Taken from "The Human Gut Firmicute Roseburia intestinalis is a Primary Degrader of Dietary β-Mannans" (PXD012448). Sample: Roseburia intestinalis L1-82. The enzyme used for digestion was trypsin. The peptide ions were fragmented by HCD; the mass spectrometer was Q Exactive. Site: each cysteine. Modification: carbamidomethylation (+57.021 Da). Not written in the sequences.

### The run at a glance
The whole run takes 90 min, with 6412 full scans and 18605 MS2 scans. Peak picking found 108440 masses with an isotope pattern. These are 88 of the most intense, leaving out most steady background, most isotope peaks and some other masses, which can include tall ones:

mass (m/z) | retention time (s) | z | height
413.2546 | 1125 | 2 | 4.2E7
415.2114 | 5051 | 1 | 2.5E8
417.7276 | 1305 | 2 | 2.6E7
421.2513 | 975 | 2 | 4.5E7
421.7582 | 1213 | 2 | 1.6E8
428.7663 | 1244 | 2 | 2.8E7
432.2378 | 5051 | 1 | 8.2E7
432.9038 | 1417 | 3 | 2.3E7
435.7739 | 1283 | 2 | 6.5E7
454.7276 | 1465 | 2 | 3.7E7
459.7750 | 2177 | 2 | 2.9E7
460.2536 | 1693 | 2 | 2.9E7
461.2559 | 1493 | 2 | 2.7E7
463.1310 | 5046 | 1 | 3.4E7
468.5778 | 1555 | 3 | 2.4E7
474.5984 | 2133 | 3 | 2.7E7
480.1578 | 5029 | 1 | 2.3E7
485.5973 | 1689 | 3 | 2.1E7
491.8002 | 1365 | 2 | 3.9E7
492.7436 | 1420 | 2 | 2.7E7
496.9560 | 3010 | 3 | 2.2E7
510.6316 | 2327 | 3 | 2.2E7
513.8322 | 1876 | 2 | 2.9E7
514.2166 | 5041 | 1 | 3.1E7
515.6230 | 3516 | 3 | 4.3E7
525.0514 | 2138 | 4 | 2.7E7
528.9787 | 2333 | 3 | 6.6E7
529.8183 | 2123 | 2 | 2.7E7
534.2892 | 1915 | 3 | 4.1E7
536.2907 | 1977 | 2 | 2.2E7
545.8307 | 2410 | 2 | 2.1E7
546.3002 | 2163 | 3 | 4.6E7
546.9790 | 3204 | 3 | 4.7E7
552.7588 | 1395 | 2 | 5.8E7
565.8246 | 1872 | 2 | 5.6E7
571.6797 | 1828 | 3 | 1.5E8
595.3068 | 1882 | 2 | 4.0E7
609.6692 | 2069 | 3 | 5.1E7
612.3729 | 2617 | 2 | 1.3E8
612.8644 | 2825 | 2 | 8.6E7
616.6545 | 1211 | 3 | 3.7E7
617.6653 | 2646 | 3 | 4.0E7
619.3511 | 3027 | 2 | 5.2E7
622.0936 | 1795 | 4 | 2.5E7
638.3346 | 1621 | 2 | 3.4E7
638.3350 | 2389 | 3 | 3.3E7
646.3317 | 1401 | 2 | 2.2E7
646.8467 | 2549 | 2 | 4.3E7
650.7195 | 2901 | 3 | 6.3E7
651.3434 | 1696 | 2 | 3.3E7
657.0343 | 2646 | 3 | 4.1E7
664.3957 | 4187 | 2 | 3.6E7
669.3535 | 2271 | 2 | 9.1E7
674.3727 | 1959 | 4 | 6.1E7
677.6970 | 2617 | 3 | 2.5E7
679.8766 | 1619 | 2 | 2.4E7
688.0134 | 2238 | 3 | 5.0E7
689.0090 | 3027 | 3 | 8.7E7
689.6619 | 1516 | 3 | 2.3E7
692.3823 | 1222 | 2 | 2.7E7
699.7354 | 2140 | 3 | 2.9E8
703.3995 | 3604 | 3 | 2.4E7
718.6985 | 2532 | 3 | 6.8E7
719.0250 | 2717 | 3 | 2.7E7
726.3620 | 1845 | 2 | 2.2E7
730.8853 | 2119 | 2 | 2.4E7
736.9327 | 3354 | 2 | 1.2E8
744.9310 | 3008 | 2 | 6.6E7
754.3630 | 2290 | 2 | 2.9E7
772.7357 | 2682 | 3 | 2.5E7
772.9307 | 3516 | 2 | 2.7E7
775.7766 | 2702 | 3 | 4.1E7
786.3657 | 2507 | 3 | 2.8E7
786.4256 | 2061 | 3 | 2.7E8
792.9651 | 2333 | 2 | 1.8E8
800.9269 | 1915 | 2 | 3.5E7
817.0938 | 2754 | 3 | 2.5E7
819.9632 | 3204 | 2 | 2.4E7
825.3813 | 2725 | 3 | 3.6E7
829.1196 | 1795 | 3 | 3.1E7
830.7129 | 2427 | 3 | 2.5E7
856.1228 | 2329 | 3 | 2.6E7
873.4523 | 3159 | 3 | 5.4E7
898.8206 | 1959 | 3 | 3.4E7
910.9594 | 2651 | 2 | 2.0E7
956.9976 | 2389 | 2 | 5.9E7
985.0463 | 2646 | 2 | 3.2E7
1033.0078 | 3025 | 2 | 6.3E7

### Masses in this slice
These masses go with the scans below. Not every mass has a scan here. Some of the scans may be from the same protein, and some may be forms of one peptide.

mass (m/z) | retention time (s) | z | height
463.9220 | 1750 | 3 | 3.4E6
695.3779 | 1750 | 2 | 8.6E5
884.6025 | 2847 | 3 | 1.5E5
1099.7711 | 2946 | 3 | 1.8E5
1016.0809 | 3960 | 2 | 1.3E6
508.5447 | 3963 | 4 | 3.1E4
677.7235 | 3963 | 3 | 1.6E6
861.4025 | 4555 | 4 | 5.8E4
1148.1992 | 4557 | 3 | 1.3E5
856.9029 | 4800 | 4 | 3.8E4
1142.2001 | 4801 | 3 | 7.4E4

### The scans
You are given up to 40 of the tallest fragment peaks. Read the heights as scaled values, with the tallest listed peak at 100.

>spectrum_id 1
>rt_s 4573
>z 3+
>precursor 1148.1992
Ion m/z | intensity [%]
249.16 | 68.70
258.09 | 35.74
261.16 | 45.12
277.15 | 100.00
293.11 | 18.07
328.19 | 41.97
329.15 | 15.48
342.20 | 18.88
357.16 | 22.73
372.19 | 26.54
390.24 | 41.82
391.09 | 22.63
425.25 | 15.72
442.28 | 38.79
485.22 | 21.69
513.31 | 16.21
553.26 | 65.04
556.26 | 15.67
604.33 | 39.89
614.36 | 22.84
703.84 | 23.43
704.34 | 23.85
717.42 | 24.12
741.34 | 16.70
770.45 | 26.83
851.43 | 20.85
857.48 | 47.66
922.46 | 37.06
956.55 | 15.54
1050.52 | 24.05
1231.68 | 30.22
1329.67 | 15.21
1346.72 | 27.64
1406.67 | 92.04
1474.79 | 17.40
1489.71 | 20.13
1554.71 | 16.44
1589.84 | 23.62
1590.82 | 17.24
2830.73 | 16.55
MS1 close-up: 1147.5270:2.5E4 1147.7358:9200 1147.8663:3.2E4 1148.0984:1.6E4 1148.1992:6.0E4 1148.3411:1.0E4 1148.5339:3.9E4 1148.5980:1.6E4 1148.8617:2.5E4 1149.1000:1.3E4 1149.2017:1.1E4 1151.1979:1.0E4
Matched peaks: 261.16 y2 +NK, 553.26 y4 +YE, 851.43 y7 +NAI, 922.46 y8 +A, 1050.52 y9 +Q, 1406.67 y12 +PCV, 703.84 y12^2+, 277.15 b2 +LY, 390.24 b3 +I, 604.33 b5 +VD, 717.42 b6 +I, 372.19 y3-H2O, 1489.71 y13-CH4SO, 249.16 a2, 258.09 internal PC, 293.11 internal YE, 328.19 internal IVD, 342.20 internal DII, 357.16 internal PCV, 391.09 internal CDD, 485.22 internal PCVQ, 556.26 internal PCVQA, 704.34 y12^2+ iso1
Candidate: LYIVDIIDEFCDDYIM[+15.9949]PCVQANAIYENK via the M+2 peak (prob. 90%)
Source protein: Argininosuccinate synthase (argG, C7GEI5)

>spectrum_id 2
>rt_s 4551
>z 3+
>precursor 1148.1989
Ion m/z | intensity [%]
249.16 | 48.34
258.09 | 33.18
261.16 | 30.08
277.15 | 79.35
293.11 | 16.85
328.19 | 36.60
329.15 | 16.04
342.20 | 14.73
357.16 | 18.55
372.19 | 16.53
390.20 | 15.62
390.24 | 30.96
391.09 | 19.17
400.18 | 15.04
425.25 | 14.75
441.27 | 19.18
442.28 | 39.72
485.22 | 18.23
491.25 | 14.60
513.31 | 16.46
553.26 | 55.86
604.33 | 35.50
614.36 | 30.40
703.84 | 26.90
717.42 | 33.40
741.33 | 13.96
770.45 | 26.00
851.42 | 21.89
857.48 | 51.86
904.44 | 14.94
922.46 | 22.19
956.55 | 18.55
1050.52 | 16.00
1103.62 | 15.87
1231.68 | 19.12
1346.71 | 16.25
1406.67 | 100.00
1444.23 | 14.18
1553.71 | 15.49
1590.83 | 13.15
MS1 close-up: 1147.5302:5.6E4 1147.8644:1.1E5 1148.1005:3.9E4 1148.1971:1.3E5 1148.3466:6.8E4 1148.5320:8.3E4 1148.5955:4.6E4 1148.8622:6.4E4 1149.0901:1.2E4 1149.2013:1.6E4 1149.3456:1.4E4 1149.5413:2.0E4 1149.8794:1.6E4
Matched peaks: 261.16 y2 +NK, 390.20 y3 +E, 553.26 y4 +Y, 851.42 y7 +NAI, 922.46 y8 +A, 1050.52 y9 +Q, 1406.67 y12 +PCV, 703.84 y12^2+, 1553.71 y13 +M[+15.9949], 277.15 b2 +LY, 390.24 b3 +I, 604.33 b5 +VD, 717.42 b6 +I, 372.19 y3-H2O, 904.44 y8-H2O, 249.16 a2, 258.09 internal PC, 293.11 internal YE, 328.19 internal IVD, 342.20 internal DII, 357.16 internal PCV, 391.09 internal CDD, 441.27 internal IVDI, 485.22 internal PCVQ, 491.25 internal YIVD
Candidate: LYIVDIIDEFCDDYIM[+15.9949]PCVQANAIYENK via the M+2 peak (prob. 90%)
Source protein: Argininosuccinate synthase (argG, C7GEI5)

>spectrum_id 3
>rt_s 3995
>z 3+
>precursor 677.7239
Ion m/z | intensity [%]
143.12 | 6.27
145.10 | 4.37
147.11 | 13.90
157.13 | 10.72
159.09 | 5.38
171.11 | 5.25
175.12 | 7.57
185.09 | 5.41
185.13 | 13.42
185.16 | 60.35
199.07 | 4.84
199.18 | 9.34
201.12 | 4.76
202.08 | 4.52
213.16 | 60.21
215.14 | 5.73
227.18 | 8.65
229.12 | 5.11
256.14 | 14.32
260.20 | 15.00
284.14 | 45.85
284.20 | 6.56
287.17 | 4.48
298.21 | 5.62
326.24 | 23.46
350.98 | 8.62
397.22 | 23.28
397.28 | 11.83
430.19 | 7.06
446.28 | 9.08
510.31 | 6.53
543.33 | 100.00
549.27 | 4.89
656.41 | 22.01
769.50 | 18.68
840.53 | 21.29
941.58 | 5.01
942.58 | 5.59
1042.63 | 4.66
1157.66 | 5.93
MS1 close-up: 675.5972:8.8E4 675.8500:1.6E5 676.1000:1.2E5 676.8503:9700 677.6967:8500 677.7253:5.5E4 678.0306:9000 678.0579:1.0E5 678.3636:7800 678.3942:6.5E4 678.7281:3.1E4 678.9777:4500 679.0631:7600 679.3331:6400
Matched peaks: 147.11 y1 +K, 260.20 y2 +L, 446.28 y3 +W, 543.33 y4 +P, 656.41 y5 +I, 769.50 y6 +I, 840.53 y7 +A, 941.58 y8 +T, 1042.63 y9 +T, 1157.66 y10 +D, 213.16 b2 +VI, 326.24 b3 +L, 397.28 b4 +A, 185.16 a2, 143.12 internal GL-CO, 157.13 internal LA-CO, 171.11 internal GL, 185.13 internal LA, 199.18 internal IL-CO, 201.12 internal LD-CO, 202.08 internal SGG, 227.18 internal IL, 229.12 internal LD, 256.14 internal PW-CO, 284.14 internal PW, 298.21 internal ILA, 397.22 internal IPW, 510.31 internal IIPW, 159.09 immonium W, 942.58 y8 iso1
Candidate: VILAYSGGLDTTAIIPWLK (prob. 99%)
Source protein: Argininosuccinate synthase (argG, C7GEI5)

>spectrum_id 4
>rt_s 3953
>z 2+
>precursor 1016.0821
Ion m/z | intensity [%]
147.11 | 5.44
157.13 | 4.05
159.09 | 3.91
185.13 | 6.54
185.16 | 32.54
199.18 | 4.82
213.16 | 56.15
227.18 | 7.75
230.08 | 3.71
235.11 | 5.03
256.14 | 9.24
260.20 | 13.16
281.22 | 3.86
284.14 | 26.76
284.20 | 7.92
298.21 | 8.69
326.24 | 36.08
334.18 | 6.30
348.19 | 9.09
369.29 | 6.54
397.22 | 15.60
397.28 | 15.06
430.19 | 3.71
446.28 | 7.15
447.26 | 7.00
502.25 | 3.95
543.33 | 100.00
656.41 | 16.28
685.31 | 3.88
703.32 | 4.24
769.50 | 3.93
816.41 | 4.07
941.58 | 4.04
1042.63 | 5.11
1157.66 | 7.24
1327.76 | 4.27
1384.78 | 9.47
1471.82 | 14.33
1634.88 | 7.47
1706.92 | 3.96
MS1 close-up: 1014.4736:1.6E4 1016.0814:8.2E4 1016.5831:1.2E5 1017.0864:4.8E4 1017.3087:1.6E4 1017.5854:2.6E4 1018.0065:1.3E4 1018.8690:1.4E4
The same neutral mass as scan 3, in a different charge state. Recurring here: scan 3's y2, y3, y4, y5, y6, y8, y9 and y10.
Matched peaks: 147.11 y1 +K, 260.20 y2 +L, 446.28 y3 +W, 543.33 y4 +P, 656.41 y5 +I, 769.50 y6 +I, 941.58 y8 +TA, 1042.63 y9 +T, 1157.66 y10 +D, 1327.76 y12 +GL, 1384.78 y13 +G, 1471.82 y14 +S, 1634.88 y15 +Y, 213.16 b2 +VI, 326.24 b3 +L, 397.28 b4 +A, 185.16 a2, 369.29 a4, 157.13 internal LA-CO, 185.13 internal LA, 199.18 internal IL-CO, 227.18 internal IL, 235.11 internal AY, 256.14 internal PW-CO, 284.14 internal PW, 298.21 internal ILA, 348.19 internal LAY, 397.22 internal IPW, 159.09 immonium W
Candidate: VILAYSGGLDTTAIIPWLK (prob. 99%)
Source protein: Argininosuccinate synthase (argG, C7GEI5)

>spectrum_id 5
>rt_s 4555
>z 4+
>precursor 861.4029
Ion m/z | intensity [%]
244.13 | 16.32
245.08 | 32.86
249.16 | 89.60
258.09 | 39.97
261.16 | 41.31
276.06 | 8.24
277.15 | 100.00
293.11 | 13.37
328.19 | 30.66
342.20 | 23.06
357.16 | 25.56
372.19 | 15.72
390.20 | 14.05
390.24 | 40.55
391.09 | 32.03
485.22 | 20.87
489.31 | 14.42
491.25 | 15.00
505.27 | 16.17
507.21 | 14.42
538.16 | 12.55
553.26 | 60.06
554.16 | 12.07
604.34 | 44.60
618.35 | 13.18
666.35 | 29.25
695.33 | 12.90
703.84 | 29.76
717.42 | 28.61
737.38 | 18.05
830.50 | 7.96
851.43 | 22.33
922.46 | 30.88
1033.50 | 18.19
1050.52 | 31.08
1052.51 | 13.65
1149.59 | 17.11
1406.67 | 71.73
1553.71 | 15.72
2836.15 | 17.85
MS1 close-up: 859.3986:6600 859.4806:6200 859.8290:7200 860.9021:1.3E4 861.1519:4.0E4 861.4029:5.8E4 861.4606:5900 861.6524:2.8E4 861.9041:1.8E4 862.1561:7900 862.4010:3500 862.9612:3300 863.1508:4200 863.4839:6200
Matched peaks: 261.16 y2 +NK, 390.20 y3 +E, 553.26 y4 +Y, 666.35 y5 +I, 737.38 y6 +A, 851.43 y7 +N, 922.46 y8 +A, 1050.52 y9 +Q, 1149.59 y10 +V, 1406.67 y12 +PC, 703.84 y12^2+, 1553.71 y13 +M[+15.9949], 277.15 b2 +LY, 390.24 b3 +I, 489.31 b4 +V, 604.34 b5 +D, 717.42 b6 +I, 830.50 b7 +I, 244.13 y2-NH3, 372.19 y3-H2O, 1033.50 y9-NH3, 695.33 y12-NH3^2+, 249.16 a2, 245.08 internal DE, 258.09 internal PC, 276.06 internal CD, 293.11 internal YE, 328.19 internal IVD, 342.20 internal DII, 357.16 internal PCV, 391.09 internal CDD, 485.22 internal PCVQ, 491.25 internal YIVD, 507.21 internal DDYI, 538.16 internal FCDD, 554.16 internal CDDY
Candidate: LYIVDIIDEFCDDYIM[+15.9949]PCVQANAIYENK via the M+2 peak (prob. 99%)
Source protein: Argininosuccinate synthase (argG, C7GEI5)

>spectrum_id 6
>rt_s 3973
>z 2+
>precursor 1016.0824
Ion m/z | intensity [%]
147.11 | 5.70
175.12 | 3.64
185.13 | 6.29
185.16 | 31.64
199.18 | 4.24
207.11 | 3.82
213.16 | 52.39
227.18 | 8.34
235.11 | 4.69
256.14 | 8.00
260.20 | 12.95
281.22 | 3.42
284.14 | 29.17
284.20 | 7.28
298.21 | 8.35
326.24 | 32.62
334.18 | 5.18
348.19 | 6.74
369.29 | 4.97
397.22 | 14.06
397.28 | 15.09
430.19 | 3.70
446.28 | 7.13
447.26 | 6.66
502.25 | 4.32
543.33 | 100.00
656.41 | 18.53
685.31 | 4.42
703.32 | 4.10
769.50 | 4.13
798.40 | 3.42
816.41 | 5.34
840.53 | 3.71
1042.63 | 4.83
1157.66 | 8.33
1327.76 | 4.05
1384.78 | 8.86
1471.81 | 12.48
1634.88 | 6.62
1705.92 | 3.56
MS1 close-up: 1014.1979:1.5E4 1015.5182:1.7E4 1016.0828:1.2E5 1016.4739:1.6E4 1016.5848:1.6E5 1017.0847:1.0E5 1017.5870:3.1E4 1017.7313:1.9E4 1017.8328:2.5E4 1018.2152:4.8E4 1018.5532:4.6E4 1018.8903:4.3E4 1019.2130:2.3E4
The same neutral mass as scan 3, at another charge and at about the same time. Shared peaks include scan 3's y2, y3, y4, y5, y6, y7, y9 and y10.
Matched peaks: 147.11 y1 +K, 260.20 y2 +L, 446.28 y3 +W, 543.33 y4 +P, 656.41 y5 +I, 769.50 y6 +I, 840.53 y7 +A, 1042.63 y9 +TT, 1157.66 y10 +D, 1327.76 y12 +GL, 1384.78 y13 +G, 1471.81 y14 +S, 1634.88 y15 +Y, 1705.92 y16 +A, 213.16 b2 +VI, 326.24 b3 +L, 397.28 b4 +A, 185.16 a2, 369.29 a4, 185.13 internal LA, 199.18 internal IL-CO, 207.11 internal AY-CO, 227.18 internal IL, 235.11 internal AY, 256.14 internal PW-CO, 284.14 internal PW, 298.21 internal ILA, 348.19 internal LAY, 397.22 internal IPW
Candidate: VILAYSGGLDTTAIIPWLK (prob. 99%)
Source protein: Argininosuccinate synthase (argG, C7GEI5)

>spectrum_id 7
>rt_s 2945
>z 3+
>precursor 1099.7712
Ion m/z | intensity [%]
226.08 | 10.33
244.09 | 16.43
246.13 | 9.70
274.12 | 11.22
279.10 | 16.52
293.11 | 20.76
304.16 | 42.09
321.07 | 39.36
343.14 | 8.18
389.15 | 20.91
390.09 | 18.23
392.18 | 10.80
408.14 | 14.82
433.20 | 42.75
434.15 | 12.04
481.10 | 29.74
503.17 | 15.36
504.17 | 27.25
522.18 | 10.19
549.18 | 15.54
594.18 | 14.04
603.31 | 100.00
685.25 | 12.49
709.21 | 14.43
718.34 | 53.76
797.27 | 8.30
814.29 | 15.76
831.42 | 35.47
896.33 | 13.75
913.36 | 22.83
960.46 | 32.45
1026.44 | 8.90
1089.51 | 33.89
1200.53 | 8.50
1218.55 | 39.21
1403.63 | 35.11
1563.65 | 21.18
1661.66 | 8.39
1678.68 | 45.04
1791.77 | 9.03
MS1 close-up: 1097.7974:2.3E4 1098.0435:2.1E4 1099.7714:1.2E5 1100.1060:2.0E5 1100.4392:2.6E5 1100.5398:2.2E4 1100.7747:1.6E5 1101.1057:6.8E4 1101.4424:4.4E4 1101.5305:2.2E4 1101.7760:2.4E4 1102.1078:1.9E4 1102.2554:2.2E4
Matched peaks: 304.16 y2 +ER, 433.20 y3 +E, 603.31 y5 +GL, 718.34 y6 +D, 831.42 y7 +L, 960.46 y8 +E, 1089.51 y9 +E, 1218.55 y10 +E, 1403.63 y12 +GQ, 1563.65 y13 +C, 1678.68 y14 +D, 1791.77 y15 +I, 244.09 b2 +EN, 522.18 b4 +YD, 685.25 b5 +Y, 814.29 b6 +E, 913.36 b7 +V, 1026.44 b8 +I, 1200.53 y10-H2O, 1661.66 y14-NH3, 226.08 b2-H2O, 389.15 b3-H2O, 504.17 b4-H2O, 797.27 b6-NH3, 896.33 b7-NH3, 246.13 internal IC-CO, 274.12 internal IC, 279.10 internal YD, 293.11 internal YE, 321.07 internal CC, 392.18 internal YEV, 408.14 internal DYE, 434.15 internal ICC, 481.10 internal CCC, 549.18 internal CCID, 594.18 internal ICCC
Candidate: ENYDYEVICCCIDCGQEEELDGLEER (prob. 99%)
Source protein: Argininosuccinate synthase (argG, C7GEI5)

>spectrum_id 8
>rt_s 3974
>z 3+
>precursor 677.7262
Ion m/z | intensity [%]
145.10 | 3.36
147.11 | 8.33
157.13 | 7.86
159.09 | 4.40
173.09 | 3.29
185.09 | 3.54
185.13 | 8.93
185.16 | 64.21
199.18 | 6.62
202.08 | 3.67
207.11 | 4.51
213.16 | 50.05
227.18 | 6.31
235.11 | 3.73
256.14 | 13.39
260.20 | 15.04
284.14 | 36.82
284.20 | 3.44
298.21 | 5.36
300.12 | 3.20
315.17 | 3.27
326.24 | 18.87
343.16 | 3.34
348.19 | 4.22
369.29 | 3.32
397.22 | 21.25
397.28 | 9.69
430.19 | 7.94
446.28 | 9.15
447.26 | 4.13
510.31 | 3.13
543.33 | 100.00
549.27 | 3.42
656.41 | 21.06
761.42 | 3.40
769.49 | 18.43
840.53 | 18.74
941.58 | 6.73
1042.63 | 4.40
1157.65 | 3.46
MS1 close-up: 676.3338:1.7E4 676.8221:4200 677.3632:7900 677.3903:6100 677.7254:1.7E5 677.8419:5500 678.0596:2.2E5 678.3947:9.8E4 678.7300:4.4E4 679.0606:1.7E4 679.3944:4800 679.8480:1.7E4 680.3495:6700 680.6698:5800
Same neutral mass as scan 6, in a different charge state and at about the same time. The peaks in common include scan 6's y2, y3, y4, y5, y6, y7, y9 and y10.
Matched peaks: 147.11 y1 +K, 260.20 y2 +L, 446.28 y3 +W, 543.33 y4 +P, 656.41 y5 +I, 769.49 y6 +I, 840.53 y7 +A, 941.58 y8 +T, 1042.63 y9 +T, 1157.65 y10 +D, 213.16 b2 +VI, 326.24 b3 +L, 397.28 b4 +A, 761.42 b8, 185.16 a2, 369.29 a4, 145.10 internal TA-CO, 157.13 internal LA-CO, 173.09 internal TA, 185.13 internal LA, 199.18 internal IL-CO, 202.08 internal SGG, 207.11 internal AY-CO, 227.18 internal IL, 235.11 internal AY, 256.14 internal PW-CO, 284.14 internal PW, 298.21 internal ILA, 315.17 internal SGGL, 343.16 internal GGLD, 348.19 internal LAY, 397.22 internal IPW, 510.31 internal IIPW, 159.09 immonium W
Candidate: VILAYSGGLDTTAIIPWLK (prob. 99%)
Source protein: Argininosuccinate synthase (argG, C7GEI5)

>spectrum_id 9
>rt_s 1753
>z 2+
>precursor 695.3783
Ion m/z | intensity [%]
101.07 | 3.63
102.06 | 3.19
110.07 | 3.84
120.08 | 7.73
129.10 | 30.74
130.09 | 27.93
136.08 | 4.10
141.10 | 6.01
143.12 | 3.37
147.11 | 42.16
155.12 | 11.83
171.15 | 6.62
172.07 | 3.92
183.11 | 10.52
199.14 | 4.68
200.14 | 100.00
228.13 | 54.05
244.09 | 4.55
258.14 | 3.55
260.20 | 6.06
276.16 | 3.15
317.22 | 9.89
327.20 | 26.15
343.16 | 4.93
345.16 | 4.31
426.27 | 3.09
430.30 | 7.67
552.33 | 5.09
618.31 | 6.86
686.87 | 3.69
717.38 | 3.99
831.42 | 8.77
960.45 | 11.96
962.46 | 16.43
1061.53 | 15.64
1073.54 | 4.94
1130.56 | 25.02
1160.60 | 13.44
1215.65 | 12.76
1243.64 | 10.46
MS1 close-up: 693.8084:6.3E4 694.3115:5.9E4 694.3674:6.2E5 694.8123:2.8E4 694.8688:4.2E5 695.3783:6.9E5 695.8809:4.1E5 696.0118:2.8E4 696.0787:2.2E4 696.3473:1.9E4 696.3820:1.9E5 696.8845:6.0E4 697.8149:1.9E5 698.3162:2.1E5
Matched peaks: 147.11 y1 +K, 260.20 y2 +I, 317.22 y3 +G, 430.30 y4 +L, 552.33 y9^2+, 172.07 b2 +GN, 960.45 b8, 1073.54 b9 +L, 1130.56 b10 +G, 1243.64 b11 +I, 129.10 y1-H2O, 130.09 y1-NH3, 1215.65 a11, 686.87 precursor-NH3^2+, 101.07 immonium Q, 102.06 immonium E, 120.08 immonium F
Candidate: GNDQIRFELGIK (prob. 99%)
Source protein: Argininosuccinate synthase (argG, C7GEI5)

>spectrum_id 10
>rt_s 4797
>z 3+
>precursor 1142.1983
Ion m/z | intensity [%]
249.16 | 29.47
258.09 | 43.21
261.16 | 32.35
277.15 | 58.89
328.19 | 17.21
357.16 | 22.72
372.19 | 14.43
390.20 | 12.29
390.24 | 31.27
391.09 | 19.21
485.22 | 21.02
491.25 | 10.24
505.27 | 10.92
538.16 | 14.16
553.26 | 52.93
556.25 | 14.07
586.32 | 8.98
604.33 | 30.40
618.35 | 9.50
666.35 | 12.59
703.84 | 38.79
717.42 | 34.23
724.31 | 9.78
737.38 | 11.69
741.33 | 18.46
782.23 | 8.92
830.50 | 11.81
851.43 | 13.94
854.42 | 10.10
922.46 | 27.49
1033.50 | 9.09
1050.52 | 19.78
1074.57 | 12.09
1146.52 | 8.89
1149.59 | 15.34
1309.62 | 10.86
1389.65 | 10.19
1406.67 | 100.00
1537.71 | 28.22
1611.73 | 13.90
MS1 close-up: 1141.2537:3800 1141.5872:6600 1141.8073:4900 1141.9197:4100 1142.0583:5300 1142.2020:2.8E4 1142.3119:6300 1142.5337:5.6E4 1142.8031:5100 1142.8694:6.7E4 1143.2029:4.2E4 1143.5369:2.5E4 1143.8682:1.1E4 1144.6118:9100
Matched peaks: 261.16 y2 +NK, 390.20 y3 +E, 553.26 y4 +Y, 666.35 y5 +I, 737.38 y6 +A, 851.43 y7 +N, 922.46 y8 +A, 1050.52 y9 +Q, 1149.59 y10 +V, 1309.62 y11 +C, 1406.67 y12 +P, 703.84 y12^2+, 1537.71 y13 +M, 277.15 b2 +LY, 390.24 b3 +I, 604.33 b5 +VD, 717.42 b6 +I, 830.50 b7 +I, 1074.57 b9 +DE, 1611.73 b13, 372.19 y3-H2O, 1033.50 y9-NH3, 1389.65 y12-NH3, 586.32 b5-H2O, 249.16 a2, 258.09 internal PC, 328.19 internal IVD, 357.16 internal PCV, 391.09 internal CDD, 485.22 internal PCVQ, 491.25 internal YIVD, 538.16 internal FCDD, 556.25 internal PCVQA
Candidate: LYIVDIIDEFCDDYIMPCVQANAIYENK (prob. 98%)
Source protein: Argininosuccinate synthase (argG, C7GEI5)

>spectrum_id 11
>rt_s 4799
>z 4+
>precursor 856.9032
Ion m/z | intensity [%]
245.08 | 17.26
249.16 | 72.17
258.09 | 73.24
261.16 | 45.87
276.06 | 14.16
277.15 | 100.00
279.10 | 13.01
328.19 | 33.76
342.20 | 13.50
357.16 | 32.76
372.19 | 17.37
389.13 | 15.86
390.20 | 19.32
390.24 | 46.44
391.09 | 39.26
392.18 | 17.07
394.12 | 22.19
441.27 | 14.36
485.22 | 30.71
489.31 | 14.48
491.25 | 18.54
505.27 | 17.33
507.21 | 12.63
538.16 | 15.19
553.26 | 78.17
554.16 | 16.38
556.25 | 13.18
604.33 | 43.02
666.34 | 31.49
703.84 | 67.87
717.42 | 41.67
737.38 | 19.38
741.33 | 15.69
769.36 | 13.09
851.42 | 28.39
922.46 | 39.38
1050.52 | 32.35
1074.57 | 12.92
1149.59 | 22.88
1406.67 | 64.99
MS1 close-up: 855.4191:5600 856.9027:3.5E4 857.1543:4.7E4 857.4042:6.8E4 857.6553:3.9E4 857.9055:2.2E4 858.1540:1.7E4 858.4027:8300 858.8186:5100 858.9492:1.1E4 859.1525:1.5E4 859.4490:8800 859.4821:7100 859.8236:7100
The same neutral mass as scan 10, in a different charge state and at about the same time. The peaks in common include scan 10's y5, y6, y7, y8, y9, y10, y12 and y12^2+.
Matched peaks: 261.16 y2 +NK, 390.20 y3 +E, 553.26 y4 +Y, 666.34 y5 +I, 737.38 y6 +A, 851.42 y7 +N, 922.46 y8 +A, 1050.52 y9 +Q, 1149.59 y10 +V, 1406.67 y12 +PC, 703.84 y12^2+, 769.36 y13^2+ +M, 277.15 b2 +LY, 390.24 b3 +I, 489.31 b4 +V, 604.33 b5 +D, 717.42 b6 +I, 1074.57 b9 +IDE, 372.19 y3-H2O, 249.16 a2, 245.08 internal DE, 258.09 internal PC, 276.06 internal CD, 279.10 internal DY, 328.19 internal IVD, 342.20 internal DII, 357.16 internal PCV, 389.13 internal MPC, 391.09 internal CDD, 392.18 internal DYI, 394.12 internal DDY, 441.27 internal IVDI, 485.22 internal PCVQ, 491.25 internal YIVD, 507.21 internal DDYI, 538.16 internal FCDD, 554.16 internal CDDY, 556.25 internal PCVQA
Candidate: LYIVDIIDEFCDDYIMPCVQANAIYENK (prob. 99%)
Source protein: Argininosuccinate synthase (argG, C7GEI5)

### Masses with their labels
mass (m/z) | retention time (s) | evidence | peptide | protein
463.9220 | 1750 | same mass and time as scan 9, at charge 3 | GNDQIRFELGIK | argG
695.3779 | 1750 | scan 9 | GNDQIRFELGIK | argG
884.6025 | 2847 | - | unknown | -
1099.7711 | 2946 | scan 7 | ENYDYEVICCCIDCGQEEELDGLEER | argG
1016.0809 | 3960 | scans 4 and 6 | VILAYSGGLDTTAIIPWLK | argG
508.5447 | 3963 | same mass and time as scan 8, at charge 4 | VILAYSGGLDTTAIIPWLK | argG
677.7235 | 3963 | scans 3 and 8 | VILAYSGGLDTTAIIPWLK | argG
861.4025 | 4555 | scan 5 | LYIVDIIDEFCDDYIM[+15.9949]PCVQANAIYENK via the M+2 peak | argG
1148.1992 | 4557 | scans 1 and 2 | LYIVDIIDEFCDDYIM[+15.9949]PCVQANAIYENK via the M+2 peak | argG
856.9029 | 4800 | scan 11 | LYIVDIIDEFCDDYIMPCVQANAIYENK | argG
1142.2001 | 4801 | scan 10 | LYIVDIIDEFCDDYIMPCVQANAIYENK | argG

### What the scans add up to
- Scans 1, 2, 3, 4, 5, 6, 7, 8, 9, 10 and 11: 4 peptides of Argininosuccinate synthase (argG, C7GEI5). These scans cover residues 5-49, 58-85 and 121-132 of its 410 residues.